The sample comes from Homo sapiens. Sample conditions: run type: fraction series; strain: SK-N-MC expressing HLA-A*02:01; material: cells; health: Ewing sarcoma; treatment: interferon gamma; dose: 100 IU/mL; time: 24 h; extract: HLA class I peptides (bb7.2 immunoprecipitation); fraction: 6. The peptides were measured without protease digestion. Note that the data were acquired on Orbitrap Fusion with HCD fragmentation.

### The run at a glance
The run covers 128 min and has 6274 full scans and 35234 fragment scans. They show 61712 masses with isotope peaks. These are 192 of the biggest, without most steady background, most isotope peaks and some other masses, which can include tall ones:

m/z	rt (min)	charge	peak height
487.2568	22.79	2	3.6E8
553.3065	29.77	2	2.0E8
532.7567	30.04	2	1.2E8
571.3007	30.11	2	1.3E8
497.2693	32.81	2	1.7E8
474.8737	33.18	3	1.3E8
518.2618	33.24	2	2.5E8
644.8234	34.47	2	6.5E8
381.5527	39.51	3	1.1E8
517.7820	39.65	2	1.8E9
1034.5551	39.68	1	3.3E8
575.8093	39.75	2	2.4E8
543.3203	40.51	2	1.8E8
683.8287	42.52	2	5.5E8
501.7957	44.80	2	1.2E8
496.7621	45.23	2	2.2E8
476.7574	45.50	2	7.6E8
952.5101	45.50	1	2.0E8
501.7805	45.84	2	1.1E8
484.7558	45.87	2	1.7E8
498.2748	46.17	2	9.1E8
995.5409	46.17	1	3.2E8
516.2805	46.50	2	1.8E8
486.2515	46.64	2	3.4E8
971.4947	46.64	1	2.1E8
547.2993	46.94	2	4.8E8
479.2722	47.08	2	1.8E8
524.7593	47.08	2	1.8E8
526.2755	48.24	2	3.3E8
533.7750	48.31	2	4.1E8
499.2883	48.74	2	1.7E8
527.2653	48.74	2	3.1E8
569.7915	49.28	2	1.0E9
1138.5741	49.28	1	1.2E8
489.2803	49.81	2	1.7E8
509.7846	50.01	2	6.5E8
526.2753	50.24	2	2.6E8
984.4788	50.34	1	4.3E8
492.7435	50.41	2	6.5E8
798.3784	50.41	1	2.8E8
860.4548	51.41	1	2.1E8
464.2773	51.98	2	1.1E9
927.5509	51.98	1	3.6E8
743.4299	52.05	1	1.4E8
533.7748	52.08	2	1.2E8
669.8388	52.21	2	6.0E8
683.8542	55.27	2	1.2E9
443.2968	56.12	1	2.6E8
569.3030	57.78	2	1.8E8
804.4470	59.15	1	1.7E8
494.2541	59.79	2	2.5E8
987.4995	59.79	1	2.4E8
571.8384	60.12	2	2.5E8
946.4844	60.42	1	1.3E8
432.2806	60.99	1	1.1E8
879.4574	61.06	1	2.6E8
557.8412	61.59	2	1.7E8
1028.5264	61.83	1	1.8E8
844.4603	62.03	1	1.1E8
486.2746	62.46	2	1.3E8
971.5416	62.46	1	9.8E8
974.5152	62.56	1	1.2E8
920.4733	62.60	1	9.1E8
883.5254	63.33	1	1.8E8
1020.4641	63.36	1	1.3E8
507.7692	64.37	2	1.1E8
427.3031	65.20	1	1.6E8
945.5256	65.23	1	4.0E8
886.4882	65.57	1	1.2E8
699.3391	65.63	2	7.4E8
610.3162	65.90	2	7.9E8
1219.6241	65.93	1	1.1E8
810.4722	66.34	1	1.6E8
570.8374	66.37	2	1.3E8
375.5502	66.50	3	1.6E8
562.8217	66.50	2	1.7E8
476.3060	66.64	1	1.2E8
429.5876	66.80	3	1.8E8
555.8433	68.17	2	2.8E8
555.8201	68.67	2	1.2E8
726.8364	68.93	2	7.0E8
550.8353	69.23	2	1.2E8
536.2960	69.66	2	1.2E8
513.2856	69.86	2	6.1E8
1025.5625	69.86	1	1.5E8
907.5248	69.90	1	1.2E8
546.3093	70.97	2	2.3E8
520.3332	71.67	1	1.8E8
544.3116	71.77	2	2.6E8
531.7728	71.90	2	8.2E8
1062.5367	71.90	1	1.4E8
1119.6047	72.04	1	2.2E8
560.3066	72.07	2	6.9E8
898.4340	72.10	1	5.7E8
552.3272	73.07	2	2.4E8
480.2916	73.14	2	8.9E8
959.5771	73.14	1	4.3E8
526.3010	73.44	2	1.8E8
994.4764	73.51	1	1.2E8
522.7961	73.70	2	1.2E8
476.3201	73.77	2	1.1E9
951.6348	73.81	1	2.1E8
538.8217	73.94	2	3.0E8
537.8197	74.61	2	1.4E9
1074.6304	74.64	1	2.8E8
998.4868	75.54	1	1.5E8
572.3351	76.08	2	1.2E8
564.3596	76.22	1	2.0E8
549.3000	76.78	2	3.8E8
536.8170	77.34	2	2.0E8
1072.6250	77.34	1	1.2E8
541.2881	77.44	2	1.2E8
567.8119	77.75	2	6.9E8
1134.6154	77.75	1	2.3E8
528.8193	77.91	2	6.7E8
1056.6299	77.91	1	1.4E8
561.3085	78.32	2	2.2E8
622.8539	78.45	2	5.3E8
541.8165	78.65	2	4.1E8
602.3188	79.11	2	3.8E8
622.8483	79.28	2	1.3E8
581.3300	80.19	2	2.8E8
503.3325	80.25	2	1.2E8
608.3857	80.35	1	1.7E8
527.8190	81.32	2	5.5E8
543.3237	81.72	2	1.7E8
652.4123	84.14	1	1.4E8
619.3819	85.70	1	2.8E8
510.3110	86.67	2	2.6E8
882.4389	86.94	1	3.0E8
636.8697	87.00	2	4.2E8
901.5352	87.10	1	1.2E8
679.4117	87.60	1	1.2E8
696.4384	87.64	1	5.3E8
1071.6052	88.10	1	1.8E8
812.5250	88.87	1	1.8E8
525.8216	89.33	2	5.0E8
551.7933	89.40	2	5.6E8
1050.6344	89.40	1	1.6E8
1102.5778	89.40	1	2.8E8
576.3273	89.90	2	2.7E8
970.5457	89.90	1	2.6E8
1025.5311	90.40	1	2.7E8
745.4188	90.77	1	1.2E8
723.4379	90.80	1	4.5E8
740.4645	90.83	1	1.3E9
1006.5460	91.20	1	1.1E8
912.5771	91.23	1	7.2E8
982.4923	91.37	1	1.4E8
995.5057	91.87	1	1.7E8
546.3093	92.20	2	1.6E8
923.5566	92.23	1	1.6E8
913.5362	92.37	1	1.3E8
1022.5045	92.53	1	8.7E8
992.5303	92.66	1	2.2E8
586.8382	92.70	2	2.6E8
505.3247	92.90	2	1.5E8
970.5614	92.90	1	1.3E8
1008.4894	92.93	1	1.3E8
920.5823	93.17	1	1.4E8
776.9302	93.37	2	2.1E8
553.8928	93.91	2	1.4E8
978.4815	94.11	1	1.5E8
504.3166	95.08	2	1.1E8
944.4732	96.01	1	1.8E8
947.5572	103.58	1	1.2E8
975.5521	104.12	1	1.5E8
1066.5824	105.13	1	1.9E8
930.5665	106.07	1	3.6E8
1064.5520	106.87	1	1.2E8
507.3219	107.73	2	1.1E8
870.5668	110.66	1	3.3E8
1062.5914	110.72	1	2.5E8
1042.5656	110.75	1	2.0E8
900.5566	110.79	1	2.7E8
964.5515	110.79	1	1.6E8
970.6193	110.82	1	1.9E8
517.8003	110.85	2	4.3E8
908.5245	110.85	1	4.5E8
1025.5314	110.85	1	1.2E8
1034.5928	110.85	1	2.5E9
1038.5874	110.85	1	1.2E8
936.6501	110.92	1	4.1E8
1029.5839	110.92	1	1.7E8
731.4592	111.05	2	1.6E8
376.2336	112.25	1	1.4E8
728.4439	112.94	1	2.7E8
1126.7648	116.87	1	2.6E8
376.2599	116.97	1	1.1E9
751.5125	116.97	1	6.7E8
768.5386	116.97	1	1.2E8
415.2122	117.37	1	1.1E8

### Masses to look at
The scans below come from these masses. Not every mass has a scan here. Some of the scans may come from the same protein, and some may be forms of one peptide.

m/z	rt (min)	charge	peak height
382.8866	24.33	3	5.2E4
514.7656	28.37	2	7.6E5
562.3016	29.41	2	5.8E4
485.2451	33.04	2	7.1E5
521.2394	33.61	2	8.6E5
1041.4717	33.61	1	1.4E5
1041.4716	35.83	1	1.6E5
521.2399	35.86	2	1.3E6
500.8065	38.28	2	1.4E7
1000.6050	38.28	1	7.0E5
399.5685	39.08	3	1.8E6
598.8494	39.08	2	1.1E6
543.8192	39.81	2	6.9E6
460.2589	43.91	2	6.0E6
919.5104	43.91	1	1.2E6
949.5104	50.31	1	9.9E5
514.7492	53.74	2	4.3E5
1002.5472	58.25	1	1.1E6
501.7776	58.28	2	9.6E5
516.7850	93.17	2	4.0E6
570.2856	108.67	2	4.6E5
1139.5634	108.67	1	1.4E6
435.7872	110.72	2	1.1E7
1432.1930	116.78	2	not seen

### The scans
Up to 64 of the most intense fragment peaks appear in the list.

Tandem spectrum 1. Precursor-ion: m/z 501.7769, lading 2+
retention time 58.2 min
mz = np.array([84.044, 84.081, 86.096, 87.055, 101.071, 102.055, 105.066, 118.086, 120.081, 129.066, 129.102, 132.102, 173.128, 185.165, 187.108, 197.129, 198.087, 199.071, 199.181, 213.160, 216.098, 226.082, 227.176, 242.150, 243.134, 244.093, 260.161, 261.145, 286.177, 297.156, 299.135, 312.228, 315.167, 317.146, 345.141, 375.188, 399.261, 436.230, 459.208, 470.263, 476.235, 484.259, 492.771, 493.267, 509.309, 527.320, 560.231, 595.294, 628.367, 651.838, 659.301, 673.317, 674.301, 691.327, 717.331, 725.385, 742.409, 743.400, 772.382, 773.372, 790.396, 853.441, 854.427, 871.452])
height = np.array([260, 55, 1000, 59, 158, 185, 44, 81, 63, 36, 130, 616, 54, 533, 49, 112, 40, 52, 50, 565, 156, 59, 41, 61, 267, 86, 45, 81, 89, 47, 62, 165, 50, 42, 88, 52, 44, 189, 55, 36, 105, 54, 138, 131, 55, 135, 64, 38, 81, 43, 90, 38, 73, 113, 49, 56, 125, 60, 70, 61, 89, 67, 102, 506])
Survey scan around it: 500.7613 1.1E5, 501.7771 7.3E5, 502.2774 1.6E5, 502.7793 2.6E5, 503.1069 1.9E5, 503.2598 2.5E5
Rank 1: VLVSQTNEL
Conf.: confident
Protein: Transcription factor 20 (TCF20, Q9UGU0)
Matched peaks: y(1)+ 132.102, y(2)+ 261.145, y(3)+ 375.188, y(4)+ 476.235, y(6)+ 691.327, y(7)+ 790.396, b(2)+ 213.160, b(3)+ 312.228, b(4)+ 399.261, b(5)+ 527.320, b(6)+ 628.367, b(7)+ 742.409, b(8)+ 871.452, y(2)-H2O+ 243.134, y(4)-NH3+ 459.208, y(6)-H2O+ 673.317, y(6)-NH3+ 674.301, y(7)-H2O+ 772.382, y(7)-NH3+ 773.372, b(5)-H2O+ 509.309, b(7)-NH3+ 725.385, b(8)-H2O+ 853.441, b(8)-NH3+ 854.427, a(2)+ 185.165, p-H2O++ 492.771, p-NH3++ 493.267, internal VS 187.108, internal SQ-H2O 198.087, internal SQ 216.098, internal NE-H2O 226.082, internal NE 244.093, internal VSQ-H2O 297.156, internal SQT-H2O 299.135, internal VSQ 315.167, internal SQT 317.146, internal TNE 345.141, imm E-H2O 84.044, imm L/I 86.096, imm N 87.055, imm Q 101.071, imm E 102.055

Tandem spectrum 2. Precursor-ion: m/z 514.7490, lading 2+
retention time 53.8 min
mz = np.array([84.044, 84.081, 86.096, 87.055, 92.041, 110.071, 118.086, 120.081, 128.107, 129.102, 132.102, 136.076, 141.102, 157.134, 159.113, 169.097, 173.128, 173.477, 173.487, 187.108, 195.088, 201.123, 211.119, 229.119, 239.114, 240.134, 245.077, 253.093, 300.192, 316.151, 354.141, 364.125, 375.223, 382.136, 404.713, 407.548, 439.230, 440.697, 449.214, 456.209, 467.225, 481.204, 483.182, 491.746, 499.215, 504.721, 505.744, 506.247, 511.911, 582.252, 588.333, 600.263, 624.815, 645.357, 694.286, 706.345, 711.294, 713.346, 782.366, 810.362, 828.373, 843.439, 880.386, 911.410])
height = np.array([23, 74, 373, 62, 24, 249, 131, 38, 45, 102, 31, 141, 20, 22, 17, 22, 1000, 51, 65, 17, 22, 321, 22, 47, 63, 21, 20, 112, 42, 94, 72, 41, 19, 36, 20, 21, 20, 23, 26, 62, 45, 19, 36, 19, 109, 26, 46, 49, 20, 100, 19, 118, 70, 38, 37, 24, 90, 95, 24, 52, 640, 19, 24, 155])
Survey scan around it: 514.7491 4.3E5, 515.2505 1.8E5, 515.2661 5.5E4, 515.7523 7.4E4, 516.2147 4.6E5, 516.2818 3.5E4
Rank 1: SLDLTHDEV
Conf.: confident
Protein: FERM domain-containing protein 6 (FRMD6, Q96NE9)
Matched peaks: y(1)+ 118.086, y(4)+ 499.215, y(5)+ 600.263, y(6)+ 713.346, y(7)+ 828.373, b(2)+ 201.123, b(3)+ 316.151, b(7)+ 782.366, b(8)+ 911.410, b(8)++ 456.209, y(2)-H2O+ 229.119, y(4)-H2O+ 481.204, y(5)-H2O+ 582.252, y(7)-H2O+ 810.362, a(2)+ 173.128, p-H2O++ 505.744, internal TH-CO 211.119, internal TH 239.114, internal DE 245.077, internal HD 253.093, internal THD 354.141, internal HDE-H2O 364.125, internal HDE 382.136, internal DLTH 467.225, internal THDE 483.182, imm E-H2O 84.044, imm L/I 86.096, imm H 110.071, p-H2O++ 13C 506.247

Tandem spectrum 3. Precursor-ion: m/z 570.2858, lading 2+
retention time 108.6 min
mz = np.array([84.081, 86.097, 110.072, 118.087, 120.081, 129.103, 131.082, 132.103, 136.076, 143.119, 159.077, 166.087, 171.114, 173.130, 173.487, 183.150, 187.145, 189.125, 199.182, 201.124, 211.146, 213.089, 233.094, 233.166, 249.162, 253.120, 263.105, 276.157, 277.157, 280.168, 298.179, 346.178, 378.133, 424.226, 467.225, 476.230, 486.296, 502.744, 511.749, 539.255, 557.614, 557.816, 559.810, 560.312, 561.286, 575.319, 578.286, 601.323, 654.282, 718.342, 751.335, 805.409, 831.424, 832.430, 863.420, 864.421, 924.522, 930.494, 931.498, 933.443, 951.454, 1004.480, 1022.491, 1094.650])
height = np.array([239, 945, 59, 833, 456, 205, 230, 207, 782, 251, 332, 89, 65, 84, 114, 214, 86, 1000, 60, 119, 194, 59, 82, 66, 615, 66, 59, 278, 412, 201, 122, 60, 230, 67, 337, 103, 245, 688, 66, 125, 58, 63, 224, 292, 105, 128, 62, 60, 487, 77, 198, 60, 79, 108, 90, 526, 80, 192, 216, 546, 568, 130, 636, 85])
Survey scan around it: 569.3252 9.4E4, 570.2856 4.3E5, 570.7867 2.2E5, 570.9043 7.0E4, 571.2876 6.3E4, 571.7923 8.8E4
Rank 1: YLFDDPLSAV
Conf.: confident
Protein: Multidrug resistance-associated protein 1 (ABCC1, P33527)
Matched peaks: y(1)+ 118.087, y(2)+ 189.125, y(3)+ 276.157, y(5)+ 486.296, y(6)+ 601.323, y(8)+ 863.420, b(2)+ 277.157, b(3)+ 424.226, b(4)+ 539.255, b(5)+ 654.282, b(6)+ 751.335, b(7)+ 864.421, b(8)+ 951.454, b(9)+ 1022.491, y(2)-H2O+ 171.114, b(8)-H2O+ 933.443, b(9)-H2O+ 1004.480, a(2)+ 249.162, p-H2O++ 561.286, internal SA-CO 131.082, internal SA 159.077, internal LS-CO 173.130, internal PL-CO 183.150, internal LS 201.124, internal PL 211.146, internal DP 213.089, internal FD 263.105, internal PLS-H2O 280.168, internal PLS 298.179, internal FDD 378.133, imm L/I 86.097, imm F 120.081, imm Y 136.076

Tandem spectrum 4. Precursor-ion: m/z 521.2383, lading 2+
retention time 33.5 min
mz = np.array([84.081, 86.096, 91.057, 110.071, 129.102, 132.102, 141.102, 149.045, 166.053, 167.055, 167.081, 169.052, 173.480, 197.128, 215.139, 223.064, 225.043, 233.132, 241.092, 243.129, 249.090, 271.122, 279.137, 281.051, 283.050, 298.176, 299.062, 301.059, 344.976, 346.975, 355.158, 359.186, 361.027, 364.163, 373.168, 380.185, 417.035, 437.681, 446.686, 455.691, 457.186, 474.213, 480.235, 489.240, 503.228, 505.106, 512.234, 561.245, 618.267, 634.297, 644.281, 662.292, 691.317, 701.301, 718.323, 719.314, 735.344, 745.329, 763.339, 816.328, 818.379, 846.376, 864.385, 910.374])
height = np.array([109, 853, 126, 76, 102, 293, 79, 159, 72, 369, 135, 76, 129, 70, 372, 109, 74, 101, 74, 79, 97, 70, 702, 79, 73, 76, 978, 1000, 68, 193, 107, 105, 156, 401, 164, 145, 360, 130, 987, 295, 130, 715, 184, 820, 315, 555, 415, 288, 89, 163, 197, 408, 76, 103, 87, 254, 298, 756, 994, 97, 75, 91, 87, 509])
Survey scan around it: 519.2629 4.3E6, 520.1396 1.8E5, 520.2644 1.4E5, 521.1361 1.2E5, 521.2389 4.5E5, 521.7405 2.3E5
Rank 1: RMADSTTM(ox)L
Conf.: confident
Protein: Centrosomal protein of 76 kDa (CEP76, Q8TAP6)
Matched peaks: y(1)+ 132.102, y(2)+ 279.137, y(3)+ 380.185, b(3)+ 359.186, b(4)+ 474.213, b(5)+ 561.245, b(6)+ 662.292, b(7)+ 763.339, b(8)+ 910.374, b(8)++ 455.691, y(2)-CH4SO+ 215.139, b(2)-NH3+ 271.122, b(4)-NH3+ 457.186, b(6)-H2O+ 644.281, b(7)-H2O+ 745.329, b(7)-H2O++ 373.168, b(8)-CH4SO+ 846.376, b(8)-H2O++ 446.686, a(6)+ 634.297, a(7)+ 735.344, p-CH4SO++ 489.240, p-H2O++ 512.234, internal TM(ox) 249.090, imm L/I 86.096

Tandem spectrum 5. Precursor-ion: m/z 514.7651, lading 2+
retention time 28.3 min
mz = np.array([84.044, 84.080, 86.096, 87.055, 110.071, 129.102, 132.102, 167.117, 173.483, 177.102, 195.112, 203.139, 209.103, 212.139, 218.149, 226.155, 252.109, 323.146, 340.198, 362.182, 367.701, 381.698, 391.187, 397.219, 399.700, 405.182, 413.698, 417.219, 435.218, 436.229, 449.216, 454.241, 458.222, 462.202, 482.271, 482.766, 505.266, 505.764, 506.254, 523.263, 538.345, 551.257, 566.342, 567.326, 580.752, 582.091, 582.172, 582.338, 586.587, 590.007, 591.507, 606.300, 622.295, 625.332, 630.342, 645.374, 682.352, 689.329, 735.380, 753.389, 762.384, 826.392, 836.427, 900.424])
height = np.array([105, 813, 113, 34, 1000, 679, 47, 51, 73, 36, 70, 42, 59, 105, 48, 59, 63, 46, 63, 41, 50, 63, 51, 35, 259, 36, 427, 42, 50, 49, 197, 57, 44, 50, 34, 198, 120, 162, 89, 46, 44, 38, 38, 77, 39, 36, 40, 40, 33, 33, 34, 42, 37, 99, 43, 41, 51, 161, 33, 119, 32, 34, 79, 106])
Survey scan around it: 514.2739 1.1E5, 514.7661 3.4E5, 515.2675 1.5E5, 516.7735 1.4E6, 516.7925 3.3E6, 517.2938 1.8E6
Rank 1: KM(ox)ADIGGHAI
Conf.: confident
Protein: Polyphosphoinositide phosphatase (FIG4, Q92562)
Matched peaks: y(1)+ 132.102, y(2)+ 203.139, y(3)+ 340.198, y(4)+ 397.219, y(5)+ 454.241, y(6)+ 567.326, y(7)+ 682.352, y(8)+ 753.389, y(9)+ 900.424, b(4)+ 462.202, b(7)+ 689.329, b(8)+ 826.392, b(8)++ 413.698, b(9)++ 449.216, y(8)-H2O+ 735.380, y(9)-CH4SO+ 836.427, b(2)-CH4SO+ 212.139, b(7)-CH4SO+ 625.332, b(8)-CH4SO+ 762.384, b(8)-NH3++ 405.182, p-CH4SO++ 482.766, p-NH3++ 506.254, internal HA 209.103, internal GGH 252.109, internal GGHA 323.146, imm K-NH3 84.080, imm L/I 86.096, imm H 110.071

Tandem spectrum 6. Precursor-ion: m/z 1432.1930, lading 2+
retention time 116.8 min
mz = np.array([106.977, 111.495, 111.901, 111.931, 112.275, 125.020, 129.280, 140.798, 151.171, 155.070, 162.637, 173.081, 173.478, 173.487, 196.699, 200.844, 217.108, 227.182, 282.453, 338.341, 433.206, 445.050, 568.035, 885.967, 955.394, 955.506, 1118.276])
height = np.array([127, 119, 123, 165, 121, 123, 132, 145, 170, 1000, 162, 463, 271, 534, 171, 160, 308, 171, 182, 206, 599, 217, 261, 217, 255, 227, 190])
Rank 1: no confident match

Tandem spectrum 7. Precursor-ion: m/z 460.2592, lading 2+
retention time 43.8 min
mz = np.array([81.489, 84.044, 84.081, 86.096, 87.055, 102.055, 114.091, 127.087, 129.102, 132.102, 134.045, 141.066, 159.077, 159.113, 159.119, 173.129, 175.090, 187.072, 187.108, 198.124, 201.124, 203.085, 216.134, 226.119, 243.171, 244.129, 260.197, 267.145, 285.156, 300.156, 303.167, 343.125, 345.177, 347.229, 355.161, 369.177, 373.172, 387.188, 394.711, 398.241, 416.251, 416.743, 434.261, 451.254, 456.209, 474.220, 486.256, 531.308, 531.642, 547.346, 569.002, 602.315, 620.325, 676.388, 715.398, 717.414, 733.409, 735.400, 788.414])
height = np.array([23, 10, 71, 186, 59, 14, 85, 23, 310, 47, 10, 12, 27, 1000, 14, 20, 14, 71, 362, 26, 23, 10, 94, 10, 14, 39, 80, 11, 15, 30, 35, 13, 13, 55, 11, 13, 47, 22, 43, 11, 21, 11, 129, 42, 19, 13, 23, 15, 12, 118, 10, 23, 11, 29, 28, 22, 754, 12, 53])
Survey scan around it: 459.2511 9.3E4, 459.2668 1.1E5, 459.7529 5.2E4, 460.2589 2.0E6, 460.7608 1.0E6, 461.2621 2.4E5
Rank 1: SVGEISSKL
Conf.: confident
Protein: ORC ubiquitin ligase 1 (OBI1, Q5W0B1)
Matched peaks: y(1)+ 132.102, y(2)+ 260.197, y(3)+ 347.229, y(4)+ 434.261, y(5)+ 547.346, y(6)+ 676.388, y(7)+ 733.409, y(8)++ 416.743, b(2)+ 187.108, b(3)+ 244.129, b(4)+ 373.172, b(5)+ 486.256, b(8)+ 788.414, b(8)++ 394.711, y(1)-H2O+ 114.091, y(2)-NH3+ 243.171, y(4)-H2O+ 416.251, y(7)-H2O+ 715.398, b(3)-H2O+ 226.119, b(4)-H2O+ 355.161, a(2)+ 159.113, a(3)+ 216.134, a(4)+ 345.177, p-H2O++ 451.254, internal GE-CO 159.077, internal IS-CO 173.129, internal GE 187.072, internal IS 201.124, internal SSK-H2O 285.156, internal GEI 300.156, internal SSK 303.167, internal GEIS 387.188, imm E-H2O 84.044, imm K-NH3 84.081, imm L/I 86.096, imm E 102.055

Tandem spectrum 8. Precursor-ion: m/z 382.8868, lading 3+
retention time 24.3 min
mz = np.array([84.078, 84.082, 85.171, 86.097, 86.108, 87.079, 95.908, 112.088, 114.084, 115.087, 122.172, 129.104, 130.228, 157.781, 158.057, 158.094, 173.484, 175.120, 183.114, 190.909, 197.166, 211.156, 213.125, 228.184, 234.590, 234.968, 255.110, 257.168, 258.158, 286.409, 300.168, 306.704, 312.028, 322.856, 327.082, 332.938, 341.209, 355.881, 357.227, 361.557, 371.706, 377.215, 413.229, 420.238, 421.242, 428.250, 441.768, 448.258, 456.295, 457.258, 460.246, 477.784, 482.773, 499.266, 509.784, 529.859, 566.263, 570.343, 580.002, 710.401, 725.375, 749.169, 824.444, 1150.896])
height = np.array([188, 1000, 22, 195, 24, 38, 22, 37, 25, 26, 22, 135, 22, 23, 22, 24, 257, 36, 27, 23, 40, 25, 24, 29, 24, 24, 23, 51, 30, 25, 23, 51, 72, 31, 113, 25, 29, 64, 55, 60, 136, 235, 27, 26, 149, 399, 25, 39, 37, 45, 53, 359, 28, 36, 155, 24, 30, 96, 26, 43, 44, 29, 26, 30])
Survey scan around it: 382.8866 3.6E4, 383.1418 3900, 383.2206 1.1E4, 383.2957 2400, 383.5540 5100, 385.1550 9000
Rank 1: unassigned

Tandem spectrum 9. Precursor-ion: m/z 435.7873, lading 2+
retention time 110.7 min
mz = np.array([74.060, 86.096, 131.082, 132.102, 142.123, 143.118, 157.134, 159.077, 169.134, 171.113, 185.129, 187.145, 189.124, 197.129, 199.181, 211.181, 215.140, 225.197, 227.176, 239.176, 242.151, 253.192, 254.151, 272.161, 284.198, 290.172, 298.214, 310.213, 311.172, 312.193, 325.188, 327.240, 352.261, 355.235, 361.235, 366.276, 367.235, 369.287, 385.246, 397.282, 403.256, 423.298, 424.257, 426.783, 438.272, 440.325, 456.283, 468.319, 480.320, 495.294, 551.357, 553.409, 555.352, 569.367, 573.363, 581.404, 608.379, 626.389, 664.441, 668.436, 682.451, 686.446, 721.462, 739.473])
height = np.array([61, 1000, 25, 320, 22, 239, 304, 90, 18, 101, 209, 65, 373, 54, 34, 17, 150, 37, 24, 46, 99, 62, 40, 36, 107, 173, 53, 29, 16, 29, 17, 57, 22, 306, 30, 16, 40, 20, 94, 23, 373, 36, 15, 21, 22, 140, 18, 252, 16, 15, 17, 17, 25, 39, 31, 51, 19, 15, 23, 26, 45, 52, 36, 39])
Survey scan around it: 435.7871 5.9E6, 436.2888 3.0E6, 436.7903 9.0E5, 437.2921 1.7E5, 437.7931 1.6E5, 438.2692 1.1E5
Rank 1: ALIGILTGL
Conf.: confident
Protein: H(+)/Cl(-) exchange transporter 7 (CLCN7, P51798)
Matched peaks: y(1)+ 132.102, y(2)+ 189.124, y(3)+ 290.172, y(4)+ 403.256, y(6)+ 573.363, y(7)+ 686.446, b(2)+ 185.129, b(3)+ 298.214, b(4)+ 355.235, b(5)+ 468.319, b(6)+ 581.404, b(7)+ 682.451, b(8)+ 739.473, y(2)-H2O+ 171.113, y(3)-H2O+ 272.161, y(4)-H2O+ 385.246, y(6)-H2O+ 555.352, y(7)-H2O+ 668.436, b(7)-H2O+ 664.441, b(8)-H2O+ 721.462, a(2)+ 157.134, a(4)+ 327.240, a(5)+ 440.325, a(6)+ 553.409, p-H2O++ 426.783, internal TG-CO 131.082, internal TG 159.077, internal LT-CO 187.145, internal LT-H2O 197.129, internal LI-CO 199.181, internal LT 215.140, internal LI 227.176, internal LIG 284.198, internal LIGI 397.282, imm T 74.060, imm L/I 86.096

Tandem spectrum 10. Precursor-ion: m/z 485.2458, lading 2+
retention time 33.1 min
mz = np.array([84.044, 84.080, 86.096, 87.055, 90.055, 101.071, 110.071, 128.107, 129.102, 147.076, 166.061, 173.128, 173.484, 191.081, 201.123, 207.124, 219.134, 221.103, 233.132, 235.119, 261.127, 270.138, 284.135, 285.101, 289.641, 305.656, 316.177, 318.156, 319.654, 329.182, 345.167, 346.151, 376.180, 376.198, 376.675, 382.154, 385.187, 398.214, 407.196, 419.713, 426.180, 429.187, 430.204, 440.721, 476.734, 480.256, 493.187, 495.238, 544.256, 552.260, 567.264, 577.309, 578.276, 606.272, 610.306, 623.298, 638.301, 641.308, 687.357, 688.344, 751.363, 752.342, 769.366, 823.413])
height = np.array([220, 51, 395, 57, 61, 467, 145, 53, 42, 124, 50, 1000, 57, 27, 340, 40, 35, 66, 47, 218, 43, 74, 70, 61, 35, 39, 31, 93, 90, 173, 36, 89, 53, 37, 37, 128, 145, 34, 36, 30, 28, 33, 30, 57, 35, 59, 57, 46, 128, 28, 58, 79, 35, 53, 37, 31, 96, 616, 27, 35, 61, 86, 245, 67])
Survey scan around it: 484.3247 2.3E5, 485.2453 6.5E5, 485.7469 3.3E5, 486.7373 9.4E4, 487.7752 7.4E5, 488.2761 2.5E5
Rank 1: SLQPHM(ox)IGA
Conf.: confident
Protein: Triple functional domain protein (TRIO, O75962)
Matched peaks: y(1)+ 90.055, y(2)+ 147.076, y(4)+ 407.196, y(5)+ 544.256, y(6)+ 641.308, y(7)+ 769.366, y(7)++ 385.187, b(2)+ 201.123, b(3)+ 329.182, b(7)+ 823.413, b(8)++ 440.721, y(5)-CH4SO+ 480.256, y(6)-CH4SO+ 577.309, y(7)-NH3+ 752.342, y(7)-NH3++ 376.675, a(2)+ 173.128, p-NH3++ 476.734, internal PH-CO 207.124, internal M(ox)I-CO 233.132, internal PH 235.119, internal M(ox)I 261.127, internal HM(ox) 285.101, internal PHM(ox) 382.154, internal PHM(ox)I 495.238, internal PHM(ox)IG 552.260, imm Q-NH3 84.044, imm L/I 86.096, imm Q 101.071, imm H 110.071

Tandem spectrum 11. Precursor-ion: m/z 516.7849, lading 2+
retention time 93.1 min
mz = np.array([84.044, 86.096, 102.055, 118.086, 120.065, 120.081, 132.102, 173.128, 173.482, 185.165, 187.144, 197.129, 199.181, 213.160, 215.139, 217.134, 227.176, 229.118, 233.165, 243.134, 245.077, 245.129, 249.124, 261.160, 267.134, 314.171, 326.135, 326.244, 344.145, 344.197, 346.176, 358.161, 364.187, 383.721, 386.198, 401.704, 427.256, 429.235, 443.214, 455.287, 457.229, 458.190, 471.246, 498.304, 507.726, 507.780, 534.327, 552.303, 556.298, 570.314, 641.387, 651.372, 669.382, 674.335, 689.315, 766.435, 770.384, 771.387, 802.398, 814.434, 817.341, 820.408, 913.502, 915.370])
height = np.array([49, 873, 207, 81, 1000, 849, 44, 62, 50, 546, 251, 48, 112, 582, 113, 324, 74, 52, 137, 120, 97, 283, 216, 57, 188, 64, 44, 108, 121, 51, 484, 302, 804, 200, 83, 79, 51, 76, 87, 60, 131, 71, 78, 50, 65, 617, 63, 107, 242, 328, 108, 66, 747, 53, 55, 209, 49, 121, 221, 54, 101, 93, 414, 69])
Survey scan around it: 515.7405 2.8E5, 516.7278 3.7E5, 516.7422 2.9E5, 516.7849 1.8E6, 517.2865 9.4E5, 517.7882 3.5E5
Rank 1: VLIEDVPFT
Conf.: confident
Protein: Ribonuclease kappa (RNASEK, Q6P5S7)
Matched peaks: y(1)+ 120.065, y(2)+ 267.134, y(3)+ 364.187, y(7)+ 820.408, b(2)+ 213.160, b(3)+ 326.244, b(4)+ 455.287, b(5)+ 570.314, b(6)+ 669.382, b(7)+ 766.435, b(8)+ 913.502, y(1)-H2O+ 102.055, y(2)-H2O+ 249.124, y(3)-H2O+ 346.176, y(6)-H2O+ 689.315, y(7)-H2O+ 802.398, b(5)-H2O+ 552.303, b(6)-H2O+ 651.372, a(2)+ 185.165, a(6)+ 641.387, p-H2O++ 507.780, internal VP 197.129, internal LI-CO 199.181, internal IE-CO 215.139, internal PF-CO 217.134, internal LI 227.176, internal IE 243.134, internal ED 245.077, internal PF 245.129, internal EDV-H2O 326.135, internal EDV 344.145, internal VPF 344.197, internal IED 358.161, internal IEDV 457.229, internal LIED 471.246, imm E-H2O 84.044, imm L/I 86.096, imm F 120.081

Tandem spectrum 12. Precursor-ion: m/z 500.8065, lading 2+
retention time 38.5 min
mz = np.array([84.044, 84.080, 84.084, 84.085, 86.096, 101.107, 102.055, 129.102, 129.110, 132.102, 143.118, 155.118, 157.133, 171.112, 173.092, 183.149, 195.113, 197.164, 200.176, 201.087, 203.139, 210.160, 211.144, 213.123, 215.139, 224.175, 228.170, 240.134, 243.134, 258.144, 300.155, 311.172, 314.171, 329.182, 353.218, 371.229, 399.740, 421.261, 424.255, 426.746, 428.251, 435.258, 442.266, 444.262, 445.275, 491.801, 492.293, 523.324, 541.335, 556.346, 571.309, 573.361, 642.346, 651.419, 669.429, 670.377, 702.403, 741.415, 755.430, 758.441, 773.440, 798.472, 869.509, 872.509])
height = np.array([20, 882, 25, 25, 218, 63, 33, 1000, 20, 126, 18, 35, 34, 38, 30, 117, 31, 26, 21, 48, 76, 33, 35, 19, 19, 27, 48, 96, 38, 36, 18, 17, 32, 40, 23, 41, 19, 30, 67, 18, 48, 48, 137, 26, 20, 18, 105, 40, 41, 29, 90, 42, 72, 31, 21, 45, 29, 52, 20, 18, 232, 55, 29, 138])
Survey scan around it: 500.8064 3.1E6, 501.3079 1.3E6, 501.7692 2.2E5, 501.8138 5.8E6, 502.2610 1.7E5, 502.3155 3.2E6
Rank 1: KVAEKLEAL
Conf.: confident
Protein: Ran-specific GTPase-activating protein (RANBP1, P43487)
Matched peaks: y(1)+ 132.102, y(2)+ 203.139, y(5)+ 573.361, y(6)+ 702.403, y(7)+ 773.440, y(8)+ 872.509, b(2)+ 228.170, b(4)+ 428.251, b(5)+ 556.346, b(6)+ 669.429, b(7)+ 798.472, b(7)++ 399.740, b(8)+ 869.509, b(8)++ 435.258, y(3)-H2O+ 314.171, y(7)-H2O+ 755.430, b(2)-H2O+ 210.160, b(2)-NH3+ 211.144, b(6)-H2O+ 651.419, b(8)-NH3++ 426.746, a(1)+ 101.107, a(2)+ 200.176, p-H2O++ 491.801, p-NH3++ 492.293, internal VAE 300.155, internal AEK-H2O 311.172, internal AEK 329.182, internal EKL-H2O 353.218, internal EKL 371.229, internal AEKL 442.266, imm E-H2O 84.044, imm K-NH3 84.080, imm L/I 86.096, imm E 102.055

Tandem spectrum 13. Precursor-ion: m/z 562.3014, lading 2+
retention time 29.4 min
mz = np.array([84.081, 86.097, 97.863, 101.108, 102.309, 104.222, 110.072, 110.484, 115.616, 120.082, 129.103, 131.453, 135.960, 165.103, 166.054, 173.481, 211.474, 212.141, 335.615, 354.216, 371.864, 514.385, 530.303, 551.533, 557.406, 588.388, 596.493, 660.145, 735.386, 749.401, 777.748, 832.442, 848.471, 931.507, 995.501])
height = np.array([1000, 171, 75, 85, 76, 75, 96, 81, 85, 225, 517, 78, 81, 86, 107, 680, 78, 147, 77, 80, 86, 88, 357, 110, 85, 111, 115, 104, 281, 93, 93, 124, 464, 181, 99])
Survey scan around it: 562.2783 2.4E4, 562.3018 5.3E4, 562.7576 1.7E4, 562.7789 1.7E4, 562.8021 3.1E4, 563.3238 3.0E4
Rank 1: unknown

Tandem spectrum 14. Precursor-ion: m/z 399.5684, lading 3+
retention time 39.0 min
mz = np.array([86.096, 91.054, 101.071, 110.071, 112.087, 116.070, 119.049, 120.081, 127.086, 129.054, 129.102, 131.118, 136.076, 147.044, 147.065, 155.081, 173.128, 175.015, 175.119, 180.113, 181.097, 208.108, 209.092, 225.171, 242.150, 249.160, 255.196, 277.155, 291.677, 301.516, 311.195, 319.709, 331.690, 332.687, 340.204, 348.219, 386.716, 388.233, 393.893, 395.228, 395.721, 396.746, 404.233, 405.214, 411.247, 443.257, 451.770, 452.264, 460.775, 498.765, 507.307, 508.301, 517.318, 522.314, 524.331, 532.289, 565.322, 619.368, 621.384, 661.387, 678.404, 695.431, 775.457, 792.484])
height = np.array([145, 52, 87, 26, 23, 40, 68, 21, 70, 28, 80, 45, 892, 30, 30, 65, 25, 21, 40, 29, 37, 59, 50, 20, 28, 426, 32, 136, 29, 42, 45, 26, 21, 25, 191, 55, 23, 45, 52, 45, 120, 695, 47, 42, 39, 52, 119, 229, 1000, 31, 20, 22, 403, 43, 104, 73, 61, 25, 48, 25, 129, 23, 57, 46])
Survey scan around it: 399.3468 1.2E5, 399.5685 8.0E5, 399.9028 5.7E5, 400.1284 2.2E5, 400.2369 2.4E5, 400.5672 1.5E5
Rank 1: YLQPGPPRRL
Conf.: confident
Protein: Cell cycle and apoptosis regulator protein 2 (CCAR2, Q8N163)
Matched peaks: y(5)++ 319.709, y(6)+ 695.431, y(6)++ 348.219, y(7)+ 792.484, y(7)++ 396.746, y(8)++ 460.775, y(9)++ 517.318, b(2)+ 277.155, b(3)+ 405.214, y(4)-NH3+ 524.331, y(5)-NH3+ 621.384, y(5)-NH3++ 311.195, y(6)-NH3+ 678.404, y(7)-NH3+ 775.457, y(7)-NH3++ 388.233, y(8)-NH3++ 452.264, a(2)+ 249.160, p-NH3+++ 393.893, internal PG-CO 127.086, internal PG 155.081, internal LQ 242.150, internal PGPPRR 661.387, imm L/I 86.096, imm Q 101.071, imm R-NH3 112.087, imm Y 136.076

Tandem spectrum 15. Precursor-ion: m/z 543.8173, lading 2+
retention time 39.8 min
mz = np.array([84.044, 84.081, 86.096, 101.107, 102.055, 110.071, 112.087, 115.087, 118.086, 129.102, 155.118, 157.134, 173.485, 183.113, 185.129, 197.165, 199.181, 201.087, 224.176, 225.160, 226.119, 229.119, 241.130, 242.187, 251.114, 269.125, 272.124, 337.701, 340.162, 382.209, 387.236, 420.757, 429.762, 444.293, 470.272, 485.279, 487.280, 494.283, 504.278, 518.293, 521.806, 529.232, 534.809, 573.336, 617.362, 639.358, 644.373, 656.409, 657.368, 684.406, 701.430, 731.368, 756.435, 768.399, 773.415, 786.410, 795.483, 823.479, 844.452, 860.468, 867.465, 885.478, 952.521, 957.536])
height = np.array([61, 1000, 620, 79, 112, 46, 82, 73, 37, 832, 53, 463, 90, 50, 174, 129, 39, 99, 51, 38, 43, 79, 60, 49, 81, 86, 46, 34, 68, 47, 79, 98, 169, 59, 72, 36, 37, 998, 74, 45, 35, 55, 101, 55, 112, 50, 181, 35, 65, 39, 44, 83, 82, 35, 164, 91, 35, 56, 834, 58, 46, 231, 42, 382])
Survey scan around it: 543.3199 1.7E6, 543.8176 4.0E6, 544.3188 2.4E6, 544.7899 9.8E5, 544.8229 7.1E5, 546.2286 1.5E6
Rank 1: ALERLTREV
Conf.: confident
Protein: Importin-7 (IPO7, O95373)
Matched peaks: y(1)+ 118.086, y(4)+ 504.278, y(5)+ 617.362, y(6)++ 387.236, b(2)+ 185.129, b(4)+ 470.272, b(6)+ 684.406, b(7)++ 420.757, b(8)++ 485.279, y(2)-H2O+ 229.119, y(6)-NH3+ 756.435, y(7)-NH3+ 885.478, b(7)-NH3+ 823.479, b(8)-NH3+ 952.521, a(2)+ 157.134, a(6)+ 656.409, p-H2O++ 534.809, imm E-H2O 84.044, imm L/I 86.096, imm E 102.055, imm R-NH3 112.087

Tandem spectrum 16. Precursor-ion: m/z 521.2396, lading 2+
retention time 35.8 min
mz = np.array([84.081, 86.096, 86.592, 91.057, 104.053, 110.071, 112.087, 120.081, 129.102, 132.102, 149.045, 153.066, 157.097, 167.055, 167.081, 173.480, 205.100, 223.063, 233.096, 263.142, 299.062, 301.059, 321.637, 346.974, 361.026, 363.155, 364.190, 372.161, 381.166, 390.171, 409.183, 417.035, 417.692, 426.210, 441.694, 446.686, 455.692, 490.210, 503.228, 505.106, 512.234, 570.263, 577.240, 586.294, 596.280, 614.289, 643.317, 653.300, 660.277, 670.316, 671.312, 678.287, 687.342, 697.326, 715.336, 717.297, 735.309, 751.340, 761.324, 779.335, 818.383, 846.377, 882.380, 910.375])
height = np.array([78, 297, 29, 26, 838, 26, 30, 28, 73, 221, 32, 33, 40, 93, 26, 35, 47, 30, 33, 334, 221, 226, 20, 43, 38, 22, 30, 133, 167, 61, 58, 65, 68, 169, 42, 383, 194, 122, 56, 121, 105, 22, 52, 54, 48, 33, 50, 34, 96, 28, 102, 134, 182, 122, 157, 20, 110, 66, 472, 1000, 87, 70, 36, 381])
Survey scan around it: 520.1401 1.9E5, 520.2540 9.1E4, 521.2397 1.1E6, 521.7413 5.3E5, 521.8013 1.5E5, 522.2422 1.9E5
Same precursor as scan 4, but 2 min later. A modification may sit on another residue here, which would move the fragments between the two sites. The peaks in common include that scan's b(8)+, b(8)++ and y(1)+.
Rank 1: RM(ox)ADSTTML
Conf.: confident
Protein: Centrosomal protein of 76 kDa (CEP76, Q8TAP6)
Matched peaks: y(1)+ 132.102, y(2)+ 263.142, y(3)+ 364.190, b(4)+ 490.210, b(5)+ 577.240, b(6)+ 678.287, b(7)+ 779.335, b(7)++ 390.171, b(8)+ 910.375, b(8)++ 455.692, b(4)-CH4SO+ 426.210, b(6)-CH4SO+ 614.289, b(6)-H2O+ 660.277, b(7)-CH4SO+ 715.336, b(7)-H2O+ 761.324, b(7)-H2O++ 381.166, b(8)-CH4SO+ 846.377, b(8)-H2O++ 446.686, a(7)+ 751.340, a(8)+ 882.380, p-H2O++ 512.234, internal TM-CO 205.100, internal TM 233.096, imm L/I 86.096, imm M 104.053, imm R-NH3 112.087

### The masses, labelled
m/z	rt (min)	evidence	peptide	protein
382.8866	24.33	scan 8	unlabelled	-
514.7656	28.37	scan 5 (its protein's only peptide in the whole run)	KM(ox)ADIGGHAI	FIG4 (rests on one peptide)
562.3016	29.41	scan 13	unlabelled	-
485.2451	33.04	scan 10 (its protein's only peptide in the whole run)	SLQPHM(ox)IGA	TRIO (rests on one peptide)
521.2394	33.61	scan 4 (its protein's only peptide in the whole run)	RMADSTTM(ox)L	CEP76 (rests on one peptide)
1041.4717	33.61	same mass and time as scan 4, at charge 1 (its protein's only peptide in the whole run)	RMADSTTM(ox)L	CEP76 (rests on one peptide)
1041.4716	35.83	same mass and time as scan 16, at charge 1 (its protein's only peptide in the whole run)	RM(ox)ADSTTML	CEP76 (rests on one peptide)
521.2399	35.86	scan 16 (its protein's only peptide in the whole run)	RM(ox)ADSTTML	CEP76 (rests on one peptide)
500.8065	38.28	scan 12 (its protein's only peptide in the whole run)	KVAEKLEAL	RANBP1 (rests on one peptide)
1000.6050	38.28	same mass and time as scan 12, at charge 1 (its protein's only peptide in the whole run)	KVAEKLEAL	RANBP1 (rests on one peptide)
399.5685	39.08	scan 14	YLQPGPPRRL	CCAR2
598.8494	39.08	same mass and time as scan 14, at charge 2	YLQPGPPRRL	CCAR2
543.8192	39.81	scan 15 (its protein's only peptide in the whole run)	ALERLTREV	IPO7 (rests on one peptide)
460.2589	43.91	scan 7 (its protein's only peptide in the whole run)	SVGEISSKL	OBI1 (rests on one peptide)
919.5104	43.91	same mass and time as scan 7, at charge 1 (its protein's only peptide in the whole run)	SVGEISSKL	OBI1 (rests on one peptide)
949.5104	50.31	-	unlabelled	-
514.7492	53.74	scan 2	SLDLTHDEV	FRMD6
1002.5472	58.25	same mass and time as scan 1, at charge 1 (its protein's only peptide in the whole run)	VLVSQTNEL	TCF20 (rests on one peptide)
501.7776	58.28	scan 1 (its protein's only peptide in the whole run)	VLVSQTNEL	TCF20 (rests on one peptide)
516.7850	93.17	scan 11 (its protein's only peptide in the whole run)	VLIEDVPFT	RNASEK (rests on one peptide)
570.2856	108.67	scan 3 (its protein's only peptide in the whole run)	YLFDDPLSAV	ABCC1 (rests on one peptide)
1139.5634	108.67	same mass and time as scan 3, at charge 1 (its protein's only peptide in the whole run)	YLFDDPLSAV	ABCC1 (rests on one peptide)
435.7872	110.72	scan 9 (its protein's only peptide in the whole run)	ALIGILTGL	CLCN7 (rests on one peptide)
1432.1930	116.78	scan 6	unlabelled	-